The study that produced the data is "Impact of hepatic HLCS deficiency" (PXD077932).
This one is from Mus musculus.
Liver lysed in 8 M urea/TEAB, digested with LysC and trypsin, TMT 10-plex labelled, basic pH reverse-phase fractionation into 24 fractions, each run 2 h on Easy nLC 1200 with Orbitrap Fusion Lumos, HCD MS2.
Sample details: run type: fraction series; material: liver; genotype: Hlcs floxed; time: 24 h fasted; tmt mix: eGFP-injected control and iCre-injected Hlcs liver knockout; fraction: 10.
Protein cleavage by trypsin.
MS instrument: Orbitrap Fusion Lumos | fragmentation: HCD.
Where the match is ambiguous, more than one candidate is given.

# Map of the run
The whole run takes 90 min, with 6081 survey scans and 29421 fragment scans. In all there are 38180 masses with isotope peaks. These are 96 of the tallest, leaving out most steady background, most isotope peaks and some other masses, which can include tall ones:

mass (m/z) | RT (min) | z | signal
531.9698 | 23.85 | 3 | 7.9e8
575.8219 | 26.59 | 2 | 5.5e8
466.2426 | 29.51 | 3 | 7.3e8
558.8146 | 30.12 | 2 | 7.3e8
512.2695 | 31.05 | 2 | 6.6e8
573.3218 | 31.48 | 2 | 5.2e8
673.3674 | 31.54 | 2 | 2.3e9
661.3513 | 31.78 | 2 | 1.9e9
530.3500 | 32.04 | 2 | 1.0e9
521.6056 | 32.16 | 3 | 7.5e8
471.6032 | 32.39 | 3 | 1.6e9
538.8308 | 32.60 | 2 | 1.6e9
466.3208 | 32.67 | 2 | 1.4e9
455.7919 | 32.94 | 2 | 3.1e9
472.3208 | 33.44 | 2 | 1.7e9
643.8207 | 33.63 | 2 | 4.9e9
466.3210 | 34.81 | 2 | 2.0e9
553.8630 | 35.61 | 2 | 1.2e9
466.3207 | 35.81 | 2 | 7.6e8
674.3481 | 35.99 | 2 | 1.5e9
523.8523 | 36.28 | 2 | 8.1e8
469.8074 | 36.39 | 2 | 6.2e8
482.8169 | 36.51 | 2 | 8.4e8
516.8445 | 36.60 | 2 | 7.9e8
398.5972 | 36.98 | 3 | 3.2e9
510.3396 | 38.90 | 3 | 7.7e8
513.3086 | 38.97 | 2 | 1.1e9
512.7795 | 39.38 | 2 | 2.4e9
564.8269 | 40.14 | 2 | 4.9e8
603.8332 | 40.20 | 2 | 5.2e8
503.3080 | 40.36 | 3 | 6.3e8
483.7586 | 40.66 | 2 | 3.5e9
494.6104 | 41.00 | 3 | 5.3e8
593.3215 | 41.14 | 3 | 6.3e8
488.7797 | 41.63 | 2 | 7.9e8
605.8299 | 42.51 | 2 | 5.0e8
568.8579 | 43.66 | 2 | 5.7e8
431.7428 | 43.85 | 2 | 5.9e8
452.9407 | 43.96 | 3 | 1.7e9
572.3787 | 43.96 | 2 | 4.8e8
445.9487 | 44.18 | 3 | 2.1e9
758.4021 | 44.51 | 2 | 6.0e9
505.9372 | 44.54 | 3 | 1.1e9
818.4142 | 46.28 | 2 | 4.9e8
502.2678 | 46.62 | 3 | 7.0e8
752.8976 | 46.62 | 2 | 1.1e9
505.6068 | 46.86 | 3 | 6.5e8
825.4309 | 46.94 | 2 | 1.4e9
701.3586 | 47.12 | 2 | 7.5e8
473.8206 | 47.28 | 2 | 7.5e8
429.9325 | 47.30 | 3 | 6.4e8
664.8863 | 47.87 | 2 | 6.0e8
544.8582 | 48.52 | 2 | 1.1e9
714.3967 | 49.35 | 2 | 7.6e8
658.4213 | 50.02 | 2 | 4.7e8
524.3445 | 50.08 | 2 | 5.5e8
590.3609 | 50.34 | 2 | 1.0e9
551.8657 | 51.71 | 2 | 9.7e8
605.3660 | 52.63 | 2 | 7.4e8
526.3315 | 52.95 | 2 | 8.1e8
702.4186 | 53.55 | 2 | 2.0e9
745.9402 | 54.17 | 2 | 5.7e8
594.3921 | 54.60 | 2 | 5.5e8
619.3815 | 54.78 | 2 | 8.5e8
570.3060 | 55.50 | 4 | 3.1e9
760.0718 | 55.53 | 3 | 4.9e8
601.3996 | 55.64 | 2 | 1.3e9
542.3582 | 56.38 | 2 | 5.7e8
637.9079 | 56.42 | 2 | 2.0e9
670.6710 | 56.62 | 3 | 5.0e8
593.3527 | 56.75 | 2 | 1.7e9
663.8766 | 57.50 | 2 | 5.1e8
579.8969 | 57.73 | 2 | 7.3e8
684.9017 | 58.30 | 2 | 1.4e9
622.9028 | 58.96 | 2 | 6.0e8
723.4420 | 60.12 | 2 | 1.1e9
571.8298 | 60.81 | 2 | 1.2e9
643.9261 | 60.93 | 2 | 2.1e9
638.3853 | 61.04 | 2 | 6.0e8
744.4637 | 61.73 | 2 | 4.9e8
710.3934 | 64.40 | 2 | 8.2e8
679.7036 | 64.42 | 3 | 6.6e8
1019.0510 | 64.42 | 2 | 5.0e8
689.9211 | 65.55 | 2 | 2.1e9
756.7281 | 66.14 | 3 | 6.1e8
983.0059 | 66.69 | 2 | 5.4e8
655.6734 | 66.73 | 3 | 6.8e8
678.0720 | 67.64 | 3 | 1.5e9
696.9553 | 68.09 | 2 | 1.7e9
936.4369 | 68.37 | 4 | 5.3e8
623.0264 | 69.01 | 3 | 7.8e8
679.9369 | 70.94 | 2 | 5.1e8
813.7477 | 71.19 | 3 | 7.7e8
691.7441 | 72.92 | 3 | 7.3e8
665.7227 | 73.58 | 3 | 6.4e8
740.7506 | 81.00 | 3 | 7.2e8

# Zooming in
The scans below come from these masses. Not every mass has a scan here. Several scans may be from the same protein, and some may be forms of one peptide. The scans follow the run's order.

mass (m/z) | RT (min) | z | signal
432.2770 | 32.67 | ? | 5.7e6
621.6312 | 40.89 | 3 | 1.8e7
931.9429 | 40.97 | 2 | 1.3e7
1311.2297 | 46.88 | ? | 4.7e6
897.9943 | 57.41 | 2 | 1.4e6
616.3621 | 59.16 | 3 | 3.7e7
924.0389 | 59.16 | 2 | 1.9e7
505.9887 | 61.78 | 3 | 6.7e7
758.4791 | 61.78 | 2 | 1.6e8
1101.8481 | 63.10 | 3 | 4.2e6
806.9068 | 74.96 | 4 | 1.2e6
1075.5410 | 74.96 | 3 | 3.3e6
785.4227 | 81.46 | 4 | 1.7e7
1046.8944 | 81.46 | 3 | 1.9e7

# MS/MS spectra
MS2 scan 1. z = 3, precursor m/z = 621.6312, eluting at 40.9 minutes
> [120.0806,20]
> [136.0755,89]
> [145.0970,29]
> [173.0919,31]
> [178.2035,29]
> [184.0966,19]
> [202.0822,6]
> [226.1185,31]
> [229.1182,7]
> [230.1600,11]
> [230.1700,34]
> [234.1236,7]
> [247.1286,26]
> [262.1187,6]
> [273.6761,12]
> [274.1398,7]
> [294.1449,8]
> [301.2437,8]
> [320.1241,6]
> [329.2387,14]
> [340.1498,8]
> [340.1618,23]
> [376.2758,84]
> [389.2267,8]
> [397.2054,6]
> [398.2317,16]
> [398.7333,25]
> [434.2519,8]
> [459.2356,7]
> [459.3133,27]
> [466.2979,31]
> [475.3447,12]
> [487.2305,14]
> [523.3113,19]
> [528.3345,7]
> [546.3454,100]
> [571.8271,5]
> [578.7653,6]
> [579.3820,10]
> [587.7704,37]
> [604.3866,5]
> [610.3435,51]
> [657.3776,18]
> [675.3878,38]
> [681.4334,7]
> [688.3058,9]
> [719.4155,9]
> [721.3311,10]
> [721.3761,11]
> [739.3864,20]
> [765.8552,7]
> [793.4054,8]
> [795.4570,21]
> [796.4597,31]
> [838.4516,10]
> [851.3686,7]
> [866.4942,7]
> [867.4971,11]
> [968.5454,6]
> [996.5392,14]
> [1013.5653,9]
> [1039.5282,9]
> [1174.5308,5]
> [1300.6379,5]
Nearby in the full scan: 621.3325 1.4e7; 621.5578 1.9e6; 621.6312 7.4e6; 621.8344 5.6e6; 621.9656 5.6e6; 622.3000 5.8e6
What each peak is:
y1+ 376.2758
y2+ 523.3113
y3+ 610.3435
y4+ 739.3864
b2+ 173.0919
b3+ 274.1398
y2-CH4SO+ 459.3133
y3-CH4SO+ 546.3454
y4-CH4SO+ 675.3878
y4-H2O+ 721.3761
y5-CH4SO+ 838.4516
y7-CH4SO+ 1039.5282
y9-CH4SO+ 1300.6379
a2+ 145.0970
int. PQN 340.1618
int. PQNF 487.2305
int. PQNFSN 688.3058
imm(F) 120.0806
imm(Y) 136.0755
intact tag 230.1700
Ranked matches:
1. TATPQNFSNYESM[Oxidation]K[TMT6plex]	90%

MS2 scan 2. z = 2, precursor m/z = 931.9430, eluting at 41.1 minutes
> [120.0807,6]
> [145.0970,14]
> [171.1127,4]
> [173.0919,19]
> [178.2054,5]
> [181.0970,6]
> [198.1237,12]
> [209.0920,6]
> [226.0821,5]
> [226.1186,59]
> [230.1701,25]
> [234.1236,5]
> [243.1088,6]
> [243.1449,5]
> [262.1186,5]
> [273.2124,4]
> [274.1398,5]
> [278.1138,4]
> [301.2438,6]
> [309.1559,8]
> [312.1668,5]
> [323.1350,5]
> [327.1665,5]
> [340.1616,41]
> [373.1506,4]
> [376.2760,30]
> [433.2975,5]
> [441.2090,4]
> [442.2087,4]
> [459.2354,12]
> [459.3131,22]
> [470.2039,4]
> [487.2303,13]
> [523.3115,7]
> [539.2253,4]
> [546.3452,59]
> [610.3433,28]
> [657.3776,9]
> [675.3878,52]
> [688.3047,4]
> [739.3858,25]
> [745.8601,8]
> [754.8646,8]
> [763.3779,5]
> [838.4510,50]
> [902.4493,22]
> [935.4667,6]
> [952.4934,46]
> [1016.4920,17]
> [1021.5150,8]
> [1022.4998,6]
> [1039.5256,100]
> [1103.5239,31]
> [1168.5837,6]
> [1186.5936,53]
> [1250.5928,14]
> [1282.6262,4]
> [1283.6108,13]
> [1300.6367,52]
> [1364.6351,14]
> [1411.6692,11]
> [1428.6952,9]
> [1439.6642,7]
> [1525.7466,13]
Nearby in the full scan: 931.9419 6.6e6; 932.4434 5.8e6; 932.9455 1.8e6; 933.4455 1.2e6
Same neutral mass as scan 1, in a different charge state and at about the same time. Recurring here: that scan's b2+, b3+, y1+, y2+, y3+ and y4+.
What each peak is:
y1+ 376.2760
y2+ 523.3115
y3+ 610.3433
y4+ 739.3858
y5+ 902.4493
y6+ 1016.4920
y7+ 1103.5239
y8+ 1250.5928
y9+ 1364.6351
b2+ 173.0919
b3+ 274.1398
y2-CH4SO+ 459.3131
y3-CH4SO+ 546.3452
y4-CH4SO+ 675.3878
y5-CH4SO+ 838.4510
y6-CH4SO+ 952.4934
y7-CH4SO+ 1039.5256
y8-CH4SO+ 1186.5936
y9-CH4SO+ 1300.6367
y10-CH4SO+ 1428.6952
y11-CH4SO+ 1525.7466
a2+ 145.0970
int. TPQ-H2O 309.1559
int. TPQ 327.1665
int. PQN 340.1616
int. TPQN 441.2090
int. PQNF 487.2303
int. PQNFSN 688.3047
imm(F) 120.0807
intact tag 230.1701
Ranked matches:
1. TATPQNFSNYESM[Oxidation]K[TMT6plex]	99%

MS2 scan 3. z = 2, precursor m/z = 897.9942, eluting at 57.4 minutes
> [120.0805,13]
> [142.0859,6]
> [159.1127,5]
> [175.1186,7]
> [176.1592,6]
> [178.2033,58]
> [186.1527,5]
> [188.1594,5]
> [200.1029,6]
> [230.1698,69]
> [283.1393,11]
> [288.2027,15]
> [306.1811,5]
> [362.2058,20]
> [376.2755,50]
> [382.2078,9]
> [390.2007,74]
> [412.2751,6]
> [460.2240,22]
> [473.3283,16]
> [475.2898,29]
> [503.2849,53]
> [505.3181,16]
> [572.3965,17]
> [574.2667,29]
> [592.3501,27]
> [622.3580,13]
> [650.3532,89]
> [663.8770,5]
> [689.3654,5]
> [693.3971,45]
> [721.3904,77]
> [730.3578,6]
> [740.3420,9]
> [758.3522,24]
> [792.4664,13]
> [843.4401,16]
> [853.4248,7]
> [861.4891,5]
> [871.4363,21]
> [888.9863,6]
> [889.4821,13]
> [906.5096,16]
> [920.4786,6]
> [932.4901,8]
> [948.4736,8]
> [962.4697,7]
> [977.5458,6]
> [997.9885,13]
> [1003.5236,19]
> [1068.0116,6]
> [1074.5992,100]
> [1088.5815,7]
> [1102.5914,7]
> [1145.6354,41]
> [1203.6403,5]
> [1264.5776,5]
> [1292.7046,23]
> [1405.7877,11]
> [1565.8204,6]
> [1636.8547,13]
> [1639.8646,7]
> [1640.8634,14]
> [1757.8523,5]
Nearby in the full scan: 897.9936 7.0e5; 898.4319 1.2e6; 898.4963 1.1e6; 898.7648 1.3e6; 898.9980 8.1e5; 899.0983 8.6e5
What each peak is:
y1+ 376.2755
y2+ 505.3181
y3+ 592.3501
y4+ 693.3971
y5+ 792.4664
y6+ 906.5096
y7+ 977.5458
y8+ 1074.5992
y9+ 1145.6354
y10+ 1292.7046
y11+ 1405.7877
b1+ 390.2007
b2+ 503.2849
b3+ 650.3532
b4+ 721.3904
b6+ 889.4821
b7+ 1003.5236
b8+ 1102.5914
b9+ 1203.6403
a1+ 362.2058
a2+ 475.2898
a3+ 622.3580
a6+ 861.4891
prec-H2O++ 888.9863
int. PAN 283.1393
int. PANV 382.2078
imm(F) 120.0805
intact tag 230.1698
Ranked matches:
1. [TMT6plex]-C[Carbamidomethyl]IFAPANVTSEK[TMT6plex]	99%

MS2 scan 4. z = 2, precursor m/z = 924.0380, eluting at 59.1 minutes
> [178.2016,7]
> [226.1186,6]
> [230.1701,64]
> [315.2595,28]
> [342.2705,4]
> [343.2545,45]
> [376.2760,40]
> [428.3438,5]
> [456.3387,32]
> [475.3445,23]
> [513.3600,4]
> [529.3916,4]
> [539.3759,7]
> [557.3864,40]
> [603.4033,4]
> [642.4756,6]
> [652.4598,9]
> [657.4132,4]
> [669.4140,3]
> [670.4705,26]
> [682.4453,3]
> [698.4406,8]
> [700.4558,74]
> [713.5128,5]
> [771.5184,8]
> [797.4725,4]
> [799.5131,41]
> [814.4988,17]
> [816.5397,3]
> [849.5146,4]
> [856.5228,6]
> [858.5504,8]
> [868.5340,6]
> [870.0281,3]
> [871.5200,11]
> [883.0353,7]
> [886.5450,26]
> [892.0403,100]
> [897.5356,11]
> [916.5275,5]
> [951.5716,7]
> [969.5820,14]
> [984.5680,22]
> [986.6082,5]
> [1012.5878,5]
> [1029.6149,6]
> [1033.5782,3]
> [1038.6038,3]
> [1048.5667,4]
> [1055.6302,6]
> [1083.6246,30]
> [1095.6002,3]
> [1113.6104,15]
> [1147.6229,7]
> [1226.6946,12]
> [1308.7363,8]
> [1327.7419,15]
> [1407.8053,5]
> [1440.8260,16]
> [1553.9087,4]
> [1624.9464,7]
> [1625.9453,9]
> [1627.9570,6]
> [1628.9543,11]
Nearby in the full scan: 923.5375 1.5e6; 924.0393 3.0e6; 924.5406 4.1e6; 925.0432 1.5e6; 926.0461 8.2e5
What each peak is:
y1+ 376.2760
y2+ 475.3445
y3+ 603.4033
y4+ 700.4558
y5+ 814.4988
y7+ 1048.5667
b1+ 343.2545
b2+ 456.3387
b3+ 557.3864
b4+ 670.4705
b5+ 799.5131
b6+ 886.5450
b7+ 1033.5782
b8+ 1147.6229
y4-H2O+ 682.4453
y5-NH3+ 797.4725
y6-CH4SO+ 897.5356
y7-CH4SO+ 984.5680
y8-CH4SO+ 1113.6104
y9-CH4SO+ 1226.6946
y10-CH4SO+ 1327.7419
y11-CH4SO+ 1440.8260
b3-H2O+ 539.3759
b4-H2O+ 652.4598
b6-H2O+ 868.5340
b7-CH4SO+ 969.5820
b8-CH4SO+ 1083.6246
b10-CH4SO+ 1308.7363
b11-CH4SO+ 1407.8053
a1+ 315.2595
a2+ 428.3438
a3+ 529.3916
a4+ 642.4756
a5+ 771.5184
a6+ 858.5504
prec-CH4SO++ 892.0403
int. PQ 226.1186
intact tag 230.1701
Ranked matches:
1. [TMT6plex]-ILTLESM[Oxidation]NPQVK[TMT6plex]	99%

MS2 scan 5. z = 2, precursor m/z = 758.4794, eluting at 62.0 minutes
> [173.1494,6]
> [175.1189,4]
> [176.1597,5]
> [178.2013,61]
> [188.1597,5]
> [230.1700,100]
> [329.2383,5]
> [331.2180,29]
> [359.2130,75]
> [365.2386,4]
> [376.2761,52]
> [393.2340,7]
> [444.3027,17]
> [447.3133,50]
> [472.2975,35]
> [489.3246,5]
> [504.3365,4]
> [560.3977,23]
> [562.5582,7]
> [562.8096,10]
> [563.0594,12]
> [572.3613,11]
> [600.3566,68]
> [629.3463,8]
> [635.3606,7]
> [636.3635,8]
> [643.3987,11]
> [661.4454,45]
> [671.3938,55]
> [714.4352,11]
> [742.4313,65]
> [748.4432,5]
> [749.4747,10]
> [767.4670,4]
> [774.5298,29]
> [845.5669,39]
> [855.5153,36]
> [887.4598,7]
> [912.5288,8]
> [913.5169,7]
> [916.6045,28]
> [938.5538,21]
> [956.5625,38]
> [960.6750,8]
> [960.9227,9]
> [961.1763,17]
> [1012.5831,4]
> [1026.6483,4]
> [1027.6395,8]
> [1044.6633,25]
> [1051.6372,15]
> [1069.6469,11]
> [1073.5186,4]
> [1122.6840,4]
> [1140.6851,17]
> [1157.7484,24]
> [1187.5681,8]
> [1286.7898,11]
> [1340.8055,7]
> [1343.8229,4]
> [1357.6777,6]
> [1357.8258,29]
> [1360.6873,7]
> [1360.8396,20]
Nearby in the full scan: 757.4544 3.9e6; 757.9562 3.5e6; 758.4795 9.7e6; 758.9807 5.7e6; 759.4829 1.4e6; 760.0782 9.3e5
What each peak is:
y1+ 376.2761
y2+ 447.3133
y3+ 560.3977
y4+ 661.4454
y5+ 774.5298
y6+ 845.5669
y7+ 916.6045
y8+ 1044.6633
y9+ 1157.7484
b1+ 359.2130
b2+ 472.2975
b3+ 600.3566
b4+ 671.3938
b5+ 742.4313
b6+ 855.5153
b7+ 956.5625
b8+ 1069.6469
b9+ 1140.6851
y8-H2O+ 1026.6483
y8-NH3+ 1027.6395
b7-H2O+ 938.5538
b8-H2O+ 1051.6372
b9-H2O+ 1122.6840
a1+ 331.2180
a2+ 444.3027
a3+ 572.3613
a4+ 643.3987
a5+ 714.4352
prec-H2O++ 749.4747
intact tag 230.1700
Ranked matches:
1. [TMT6plex]-EIQAALTLAK[TMT6plex]	99%
Further peaks fit a co-eluting peptide: [TMT6plex]-VNADEVGGEALGR [z=2] - y1+ 175.1189, b4+ 629.3463, y9+ 887.4598, y11+ 1073.5186, y12+ 1187.5681

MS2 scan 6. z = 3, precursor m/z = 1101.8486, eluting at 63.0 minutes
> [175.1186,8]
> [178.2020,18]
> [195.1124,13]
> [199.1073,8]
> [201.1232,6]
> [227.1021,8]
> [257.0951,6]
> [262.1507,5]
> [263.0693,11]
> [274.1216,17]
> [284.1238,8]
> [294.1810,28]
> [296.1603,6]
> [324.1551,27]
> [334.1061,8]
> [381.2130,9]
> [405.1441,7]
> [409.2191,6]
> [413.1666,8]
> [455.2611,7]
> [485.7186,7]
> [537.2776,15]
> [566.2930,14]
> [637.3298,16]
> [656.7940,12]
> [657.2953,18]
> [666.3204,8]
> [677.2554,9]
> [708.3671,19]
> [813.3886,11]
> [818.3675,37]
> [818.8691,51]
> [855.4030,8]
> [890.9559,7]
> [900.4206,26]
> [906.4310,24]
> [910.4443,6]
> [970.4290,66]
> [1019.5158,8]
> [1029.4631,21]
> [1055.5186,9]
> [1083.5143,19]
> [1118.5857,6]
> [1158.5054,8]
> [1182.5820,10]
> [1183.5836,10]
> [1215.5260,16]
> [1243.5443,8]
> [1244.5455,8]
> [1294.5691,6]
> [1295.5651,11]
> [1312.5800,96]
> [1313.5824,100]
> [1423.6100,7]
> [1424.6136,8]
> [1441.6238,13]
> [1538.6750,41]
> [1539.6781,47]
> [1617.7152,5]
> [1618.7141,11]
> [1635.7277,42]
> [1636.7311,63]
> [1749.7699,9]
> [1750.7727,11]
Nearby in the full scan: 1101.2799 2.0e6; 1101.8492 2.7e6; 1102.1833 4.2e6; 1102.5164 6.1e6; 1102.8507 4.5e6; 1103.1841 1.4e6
What each peak is:
y1+ 175.1186
y2+ 262.1507
y3+ 409.2191
y4+ 537.2776
y5+ 666.3204
y6+ 813.3886
y7+ 900.4206
y8+ 1029.4631
y9+ 1158.5054
y10+ 1215.5260
y11+ 1312.5800
y11++ 656.7940
y12+ 1441.6238
y13+ 1538.6750
y14+ 1635.7277
y14++ 818.3675
y15+ 1749.7699
b2+ 274.1216
b9+ 910.4443
b12+ 1243.5443
y11-H2O+ 1294.5691
y12-H2O+ 1423.6100
y14-H2O+ 1617.7152
y14-NH3+ 1618.7141
int. EPG 284.1238
int. PPV 294.1810
int. PPE 324.1551
int. AM[Oxidation]D 334.1061
int. PPVS 381.2130
int. AAM[Oxidation]D 405.1441
int. EPGE 413.1666
int. PPVSGQ 566.2930
y11++ isotope 657.2953
y14++ isotope 818.8691
b12+ isotope 1244.5455
y11+ isotope 1313.5824
y12-H2O+ isotope 1424.6136
y13+ isotope 1539.6781
y14+ isotope 1636.7311
y15+ isotope 1750.7727
Ranked matches:
1. LC[Carbamidomethyl]PPVSGQAAM[Oxidation]DIVVNPPEPGEESFEQFSR	95%

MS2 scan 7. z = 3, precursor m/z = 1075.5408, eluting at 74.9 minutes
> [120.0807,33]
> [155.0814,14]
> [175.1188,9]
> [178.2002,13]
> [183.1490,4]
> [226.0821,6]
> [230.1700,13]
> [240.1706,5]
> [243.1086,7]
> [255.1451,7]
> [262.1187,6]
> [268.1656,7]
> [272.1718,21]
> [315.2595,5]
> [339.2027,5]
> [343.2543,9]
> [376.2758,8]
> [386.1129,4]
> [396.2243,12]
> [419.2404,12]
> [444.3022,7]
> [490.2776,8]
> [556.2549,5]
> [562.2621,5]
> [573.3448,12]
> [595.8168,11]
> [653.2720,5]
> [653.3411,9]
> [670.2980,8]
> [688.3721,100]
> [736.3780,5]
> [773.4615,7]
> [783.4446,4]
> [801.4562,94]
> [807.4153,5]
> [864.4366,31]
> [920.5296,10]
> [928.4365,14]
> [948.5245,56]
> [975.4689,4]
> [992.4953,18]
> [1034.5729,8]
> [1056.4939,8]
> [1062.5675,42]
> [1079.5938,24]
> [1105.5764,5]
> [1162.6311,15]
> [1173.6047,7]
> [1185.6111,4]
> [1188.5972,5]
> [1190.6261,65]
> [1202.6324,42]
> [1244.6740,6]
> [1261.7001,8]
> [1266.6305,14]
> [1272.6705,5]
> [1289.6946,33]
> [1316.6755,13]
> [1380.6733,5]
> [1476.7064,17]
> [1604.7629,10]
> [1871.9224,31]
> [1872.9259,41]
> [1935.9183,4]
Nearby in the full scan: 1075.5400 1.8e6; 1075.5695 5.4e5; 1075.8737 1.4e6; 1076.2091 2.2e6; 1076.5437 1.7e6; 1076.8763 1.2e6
What each peak is:
y1+ 175.1188
y2+ 272.1718
y3+ 419.2404
y4+ 490.2776
y5+ 653.3411
y8+ 928.4365
y9+ 1056.4939
y11+ 1266.6305
y12+ 1380.6733
y17+ 1935.9183
b1+ 343.2543
b2+ 444.3022
b3+ 573.3448
b4+ 688.3721
b5+ 801.4562
b6+ 948.5245
b7+ 1062.5675
b8+ 1190.6261
b9+ 1289.6946
y2-NH3+ 255.1451
y6-CH4SO+ 736.3780
y7-CH4SO+ 807.4153
y8-CH4SO+ 864.4366
y9-CH4SO+ 992.4953
y10-CH4SO+ 1105.5764
y11-CH4SO+ 1202.6324
y12-CH4SO+ 1316.6755
y13-CH4SO+ 1476.7064
y14-CH4SO+ 1604.7629
y17-CH4SO+ 1871.9224
b5-H2O+ 783.4446
b8-NH3+ 1173.6047
b9-NH3+ 1272.6705
a1+ 315.2595
a5+ 773.4615
a6+ 920.5296
a7+ 1034.5729
a8+ 1162.6311
a9+ 1261.7001
int. PG 155.0814
int. NQ 243.1086
int. FN 262.1187
int. PGI 268.1656
int. PLQ 339.2027
int. PGIQ 396.2243
int. PGIQC[Carbamidomethyl] 556.2549
int. PGIQC[Carbamidomethyl]N 670.2980
imm(F) 120.0807
intact tag 230.1700
y17-CH4SO+ isotope 1872.9259
Ranked matches:
1. [TMT6plex]-LTEDLFNQVPGIQC[Carbamidomethyl]NPLQGAM[Oxidation]YAFPR	99%

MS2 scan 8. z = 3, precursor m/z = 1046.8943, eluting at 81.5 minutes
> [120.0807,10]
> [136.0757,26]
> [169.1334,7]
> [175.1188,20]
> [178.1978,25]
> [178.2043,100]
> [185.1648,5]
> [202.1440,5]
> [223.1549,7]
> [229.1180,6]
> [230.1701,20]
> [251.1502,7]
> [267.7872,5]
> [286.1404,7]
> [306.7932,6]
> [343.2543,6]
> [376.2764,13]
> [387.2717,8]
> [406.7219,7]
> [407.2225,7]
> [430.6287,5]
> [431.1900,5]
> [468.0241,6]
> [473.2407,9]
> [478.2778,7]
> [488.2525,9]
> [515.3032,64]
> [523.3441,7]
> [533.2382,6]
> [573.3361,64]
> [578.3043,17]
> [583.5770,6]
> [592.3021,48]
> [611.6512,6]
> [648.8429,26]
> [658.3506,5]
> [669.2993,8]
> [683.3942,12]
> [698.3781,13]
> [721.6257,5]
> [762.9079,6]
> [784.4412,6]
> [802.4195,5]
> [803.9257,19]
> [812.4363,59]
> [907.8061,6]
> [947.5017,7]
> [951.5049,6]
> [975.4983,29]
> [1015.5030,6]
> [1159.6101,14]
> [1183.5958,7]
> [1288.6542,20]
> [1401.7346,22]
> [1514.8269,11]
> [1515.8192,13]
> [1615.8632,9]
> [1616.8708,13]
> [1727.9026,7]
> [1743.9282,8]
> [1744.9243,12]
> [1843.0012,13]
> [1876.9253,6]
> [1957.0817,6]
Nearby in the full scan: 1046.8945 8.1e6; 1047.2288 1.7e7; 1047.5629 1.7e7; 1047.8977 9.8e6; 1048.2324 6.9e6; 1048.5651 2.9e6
What each peak is:
y1+ 175.1188
y3+ 387.2717
y5+ 573.3361
y10+ 1159.6101
y11+ 1288.6542
y12+ 1401.7346
y13+ 1514.8269
y14+ 1615.8632
y15+ 1743.9282
y16+ 1843.0012
b1+ 343.2543
b3+ 515.3032
b5+ 683.3942
b6+ 812.4363
b7+ 975.4983
b9+ 1183.5958
b9++ 592.3021
b10++ 648.8429
b11++ 698.3781
b13-H2O++ 803.9257
a6+ 784.4412
a7+ 947.5017
int. HL-CO 223.1549
int. LN[Deamidated] 229.1180
int. HL 251.1502
int. LN[Deamidated]G 286.1404
int. PFLN[Deamidated] 473.2407
int. HLVQ 478.2778
int. PAEYAH 669.2993
imm(F) 120.0807
imm(Y) 136.0757
intact tag 230.1701
y13+ isotope 1515.8192
y14+ isotope 1616.8708
y15+ isotope 1744.9243
Ranked matches:
1. [TMT6plex]-LGDPAEYAHLVQTIIENPFLN[Deamidated]GEVIR	98%

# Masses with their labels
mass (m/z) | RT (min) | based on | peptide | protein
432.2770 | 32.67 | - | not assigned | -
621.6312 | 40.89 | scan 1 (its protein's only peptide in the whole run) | TATPQNFSNYESM[Oxidation]K[TMT6plex] | Acsm3 (rests on one peptide)
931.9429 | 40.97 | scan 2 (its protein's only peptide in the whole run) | TATPQNFSNYESM[Oxidation]K[TMT6plex] | Acsm3 (rests on one peptide)
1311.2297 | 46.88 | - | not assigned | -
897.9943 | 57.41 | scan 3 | [TMT6plex]-C[Carbamidomethyl]IFAPANVTSEK[TMT6plex] | Hsd17b10
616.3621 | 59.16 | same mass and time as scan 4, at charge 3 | [TMT6plex]-ILTLESM[Oxidation]NPQVK[TMT6plex] | Gpt2
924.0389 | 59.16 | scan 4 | [TMT6plex]-ILTLESM[Oxidation]NPQVK[TMT6plex] | Gpt2
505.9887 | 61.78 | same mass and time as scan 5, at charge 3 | [TMT6plex]-EIQAALTLAK[TMT6plex] | Hsd17b10
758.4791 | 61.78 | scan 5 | [TMT6plex]-EIQAALTLAK[TMT6plex] | Hsd17b10
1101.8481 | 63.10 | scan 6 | LC[Carbamidomethyl]PPVSGQAAM[Oxidation]DIVVNPPEPGEESFEQFSR | Gpt2
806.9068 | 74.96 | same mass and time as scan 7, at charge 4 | [TMT6plex]-LTEDLFNQVPGIQC[Carbamidomethyl]NPLQGAM[Oxidation]YAFPR | Gpt2
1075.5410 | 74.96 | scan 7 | [TMT6plex]-LTEDLFNQVPGIQC[Carbamidomethyl]NPLQGAM[Oxidation]YAFPR | Gpt2
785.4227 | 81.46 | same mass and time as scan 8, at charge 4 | [TMT6plex]-LGDPAEYAHLVQTIIENPFLN[Deamidated]GEVIR | Hsd17b10
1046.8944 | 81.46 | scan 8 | [TMT6plex]-LGDPAEYAHLVQTIIENPFLN[Deamidated]GEVIR | Hsd17b10

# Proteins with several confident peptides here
- Scans 3, 5 and 8: 3 peptides of 3-hydroxyacyl-CoA dehydrogenase type-2 (Hsd17b10, O08756). These scans cover residues 58-79 and 227-252 of its 261 residues.
- Scans 4, 6 and 7: 3 peptides of Alanine aminotransferase 2 (Gpt2, Q8BGT5). These scans cover residues 47-58, 374-403 and 418-443 of its 522 residues.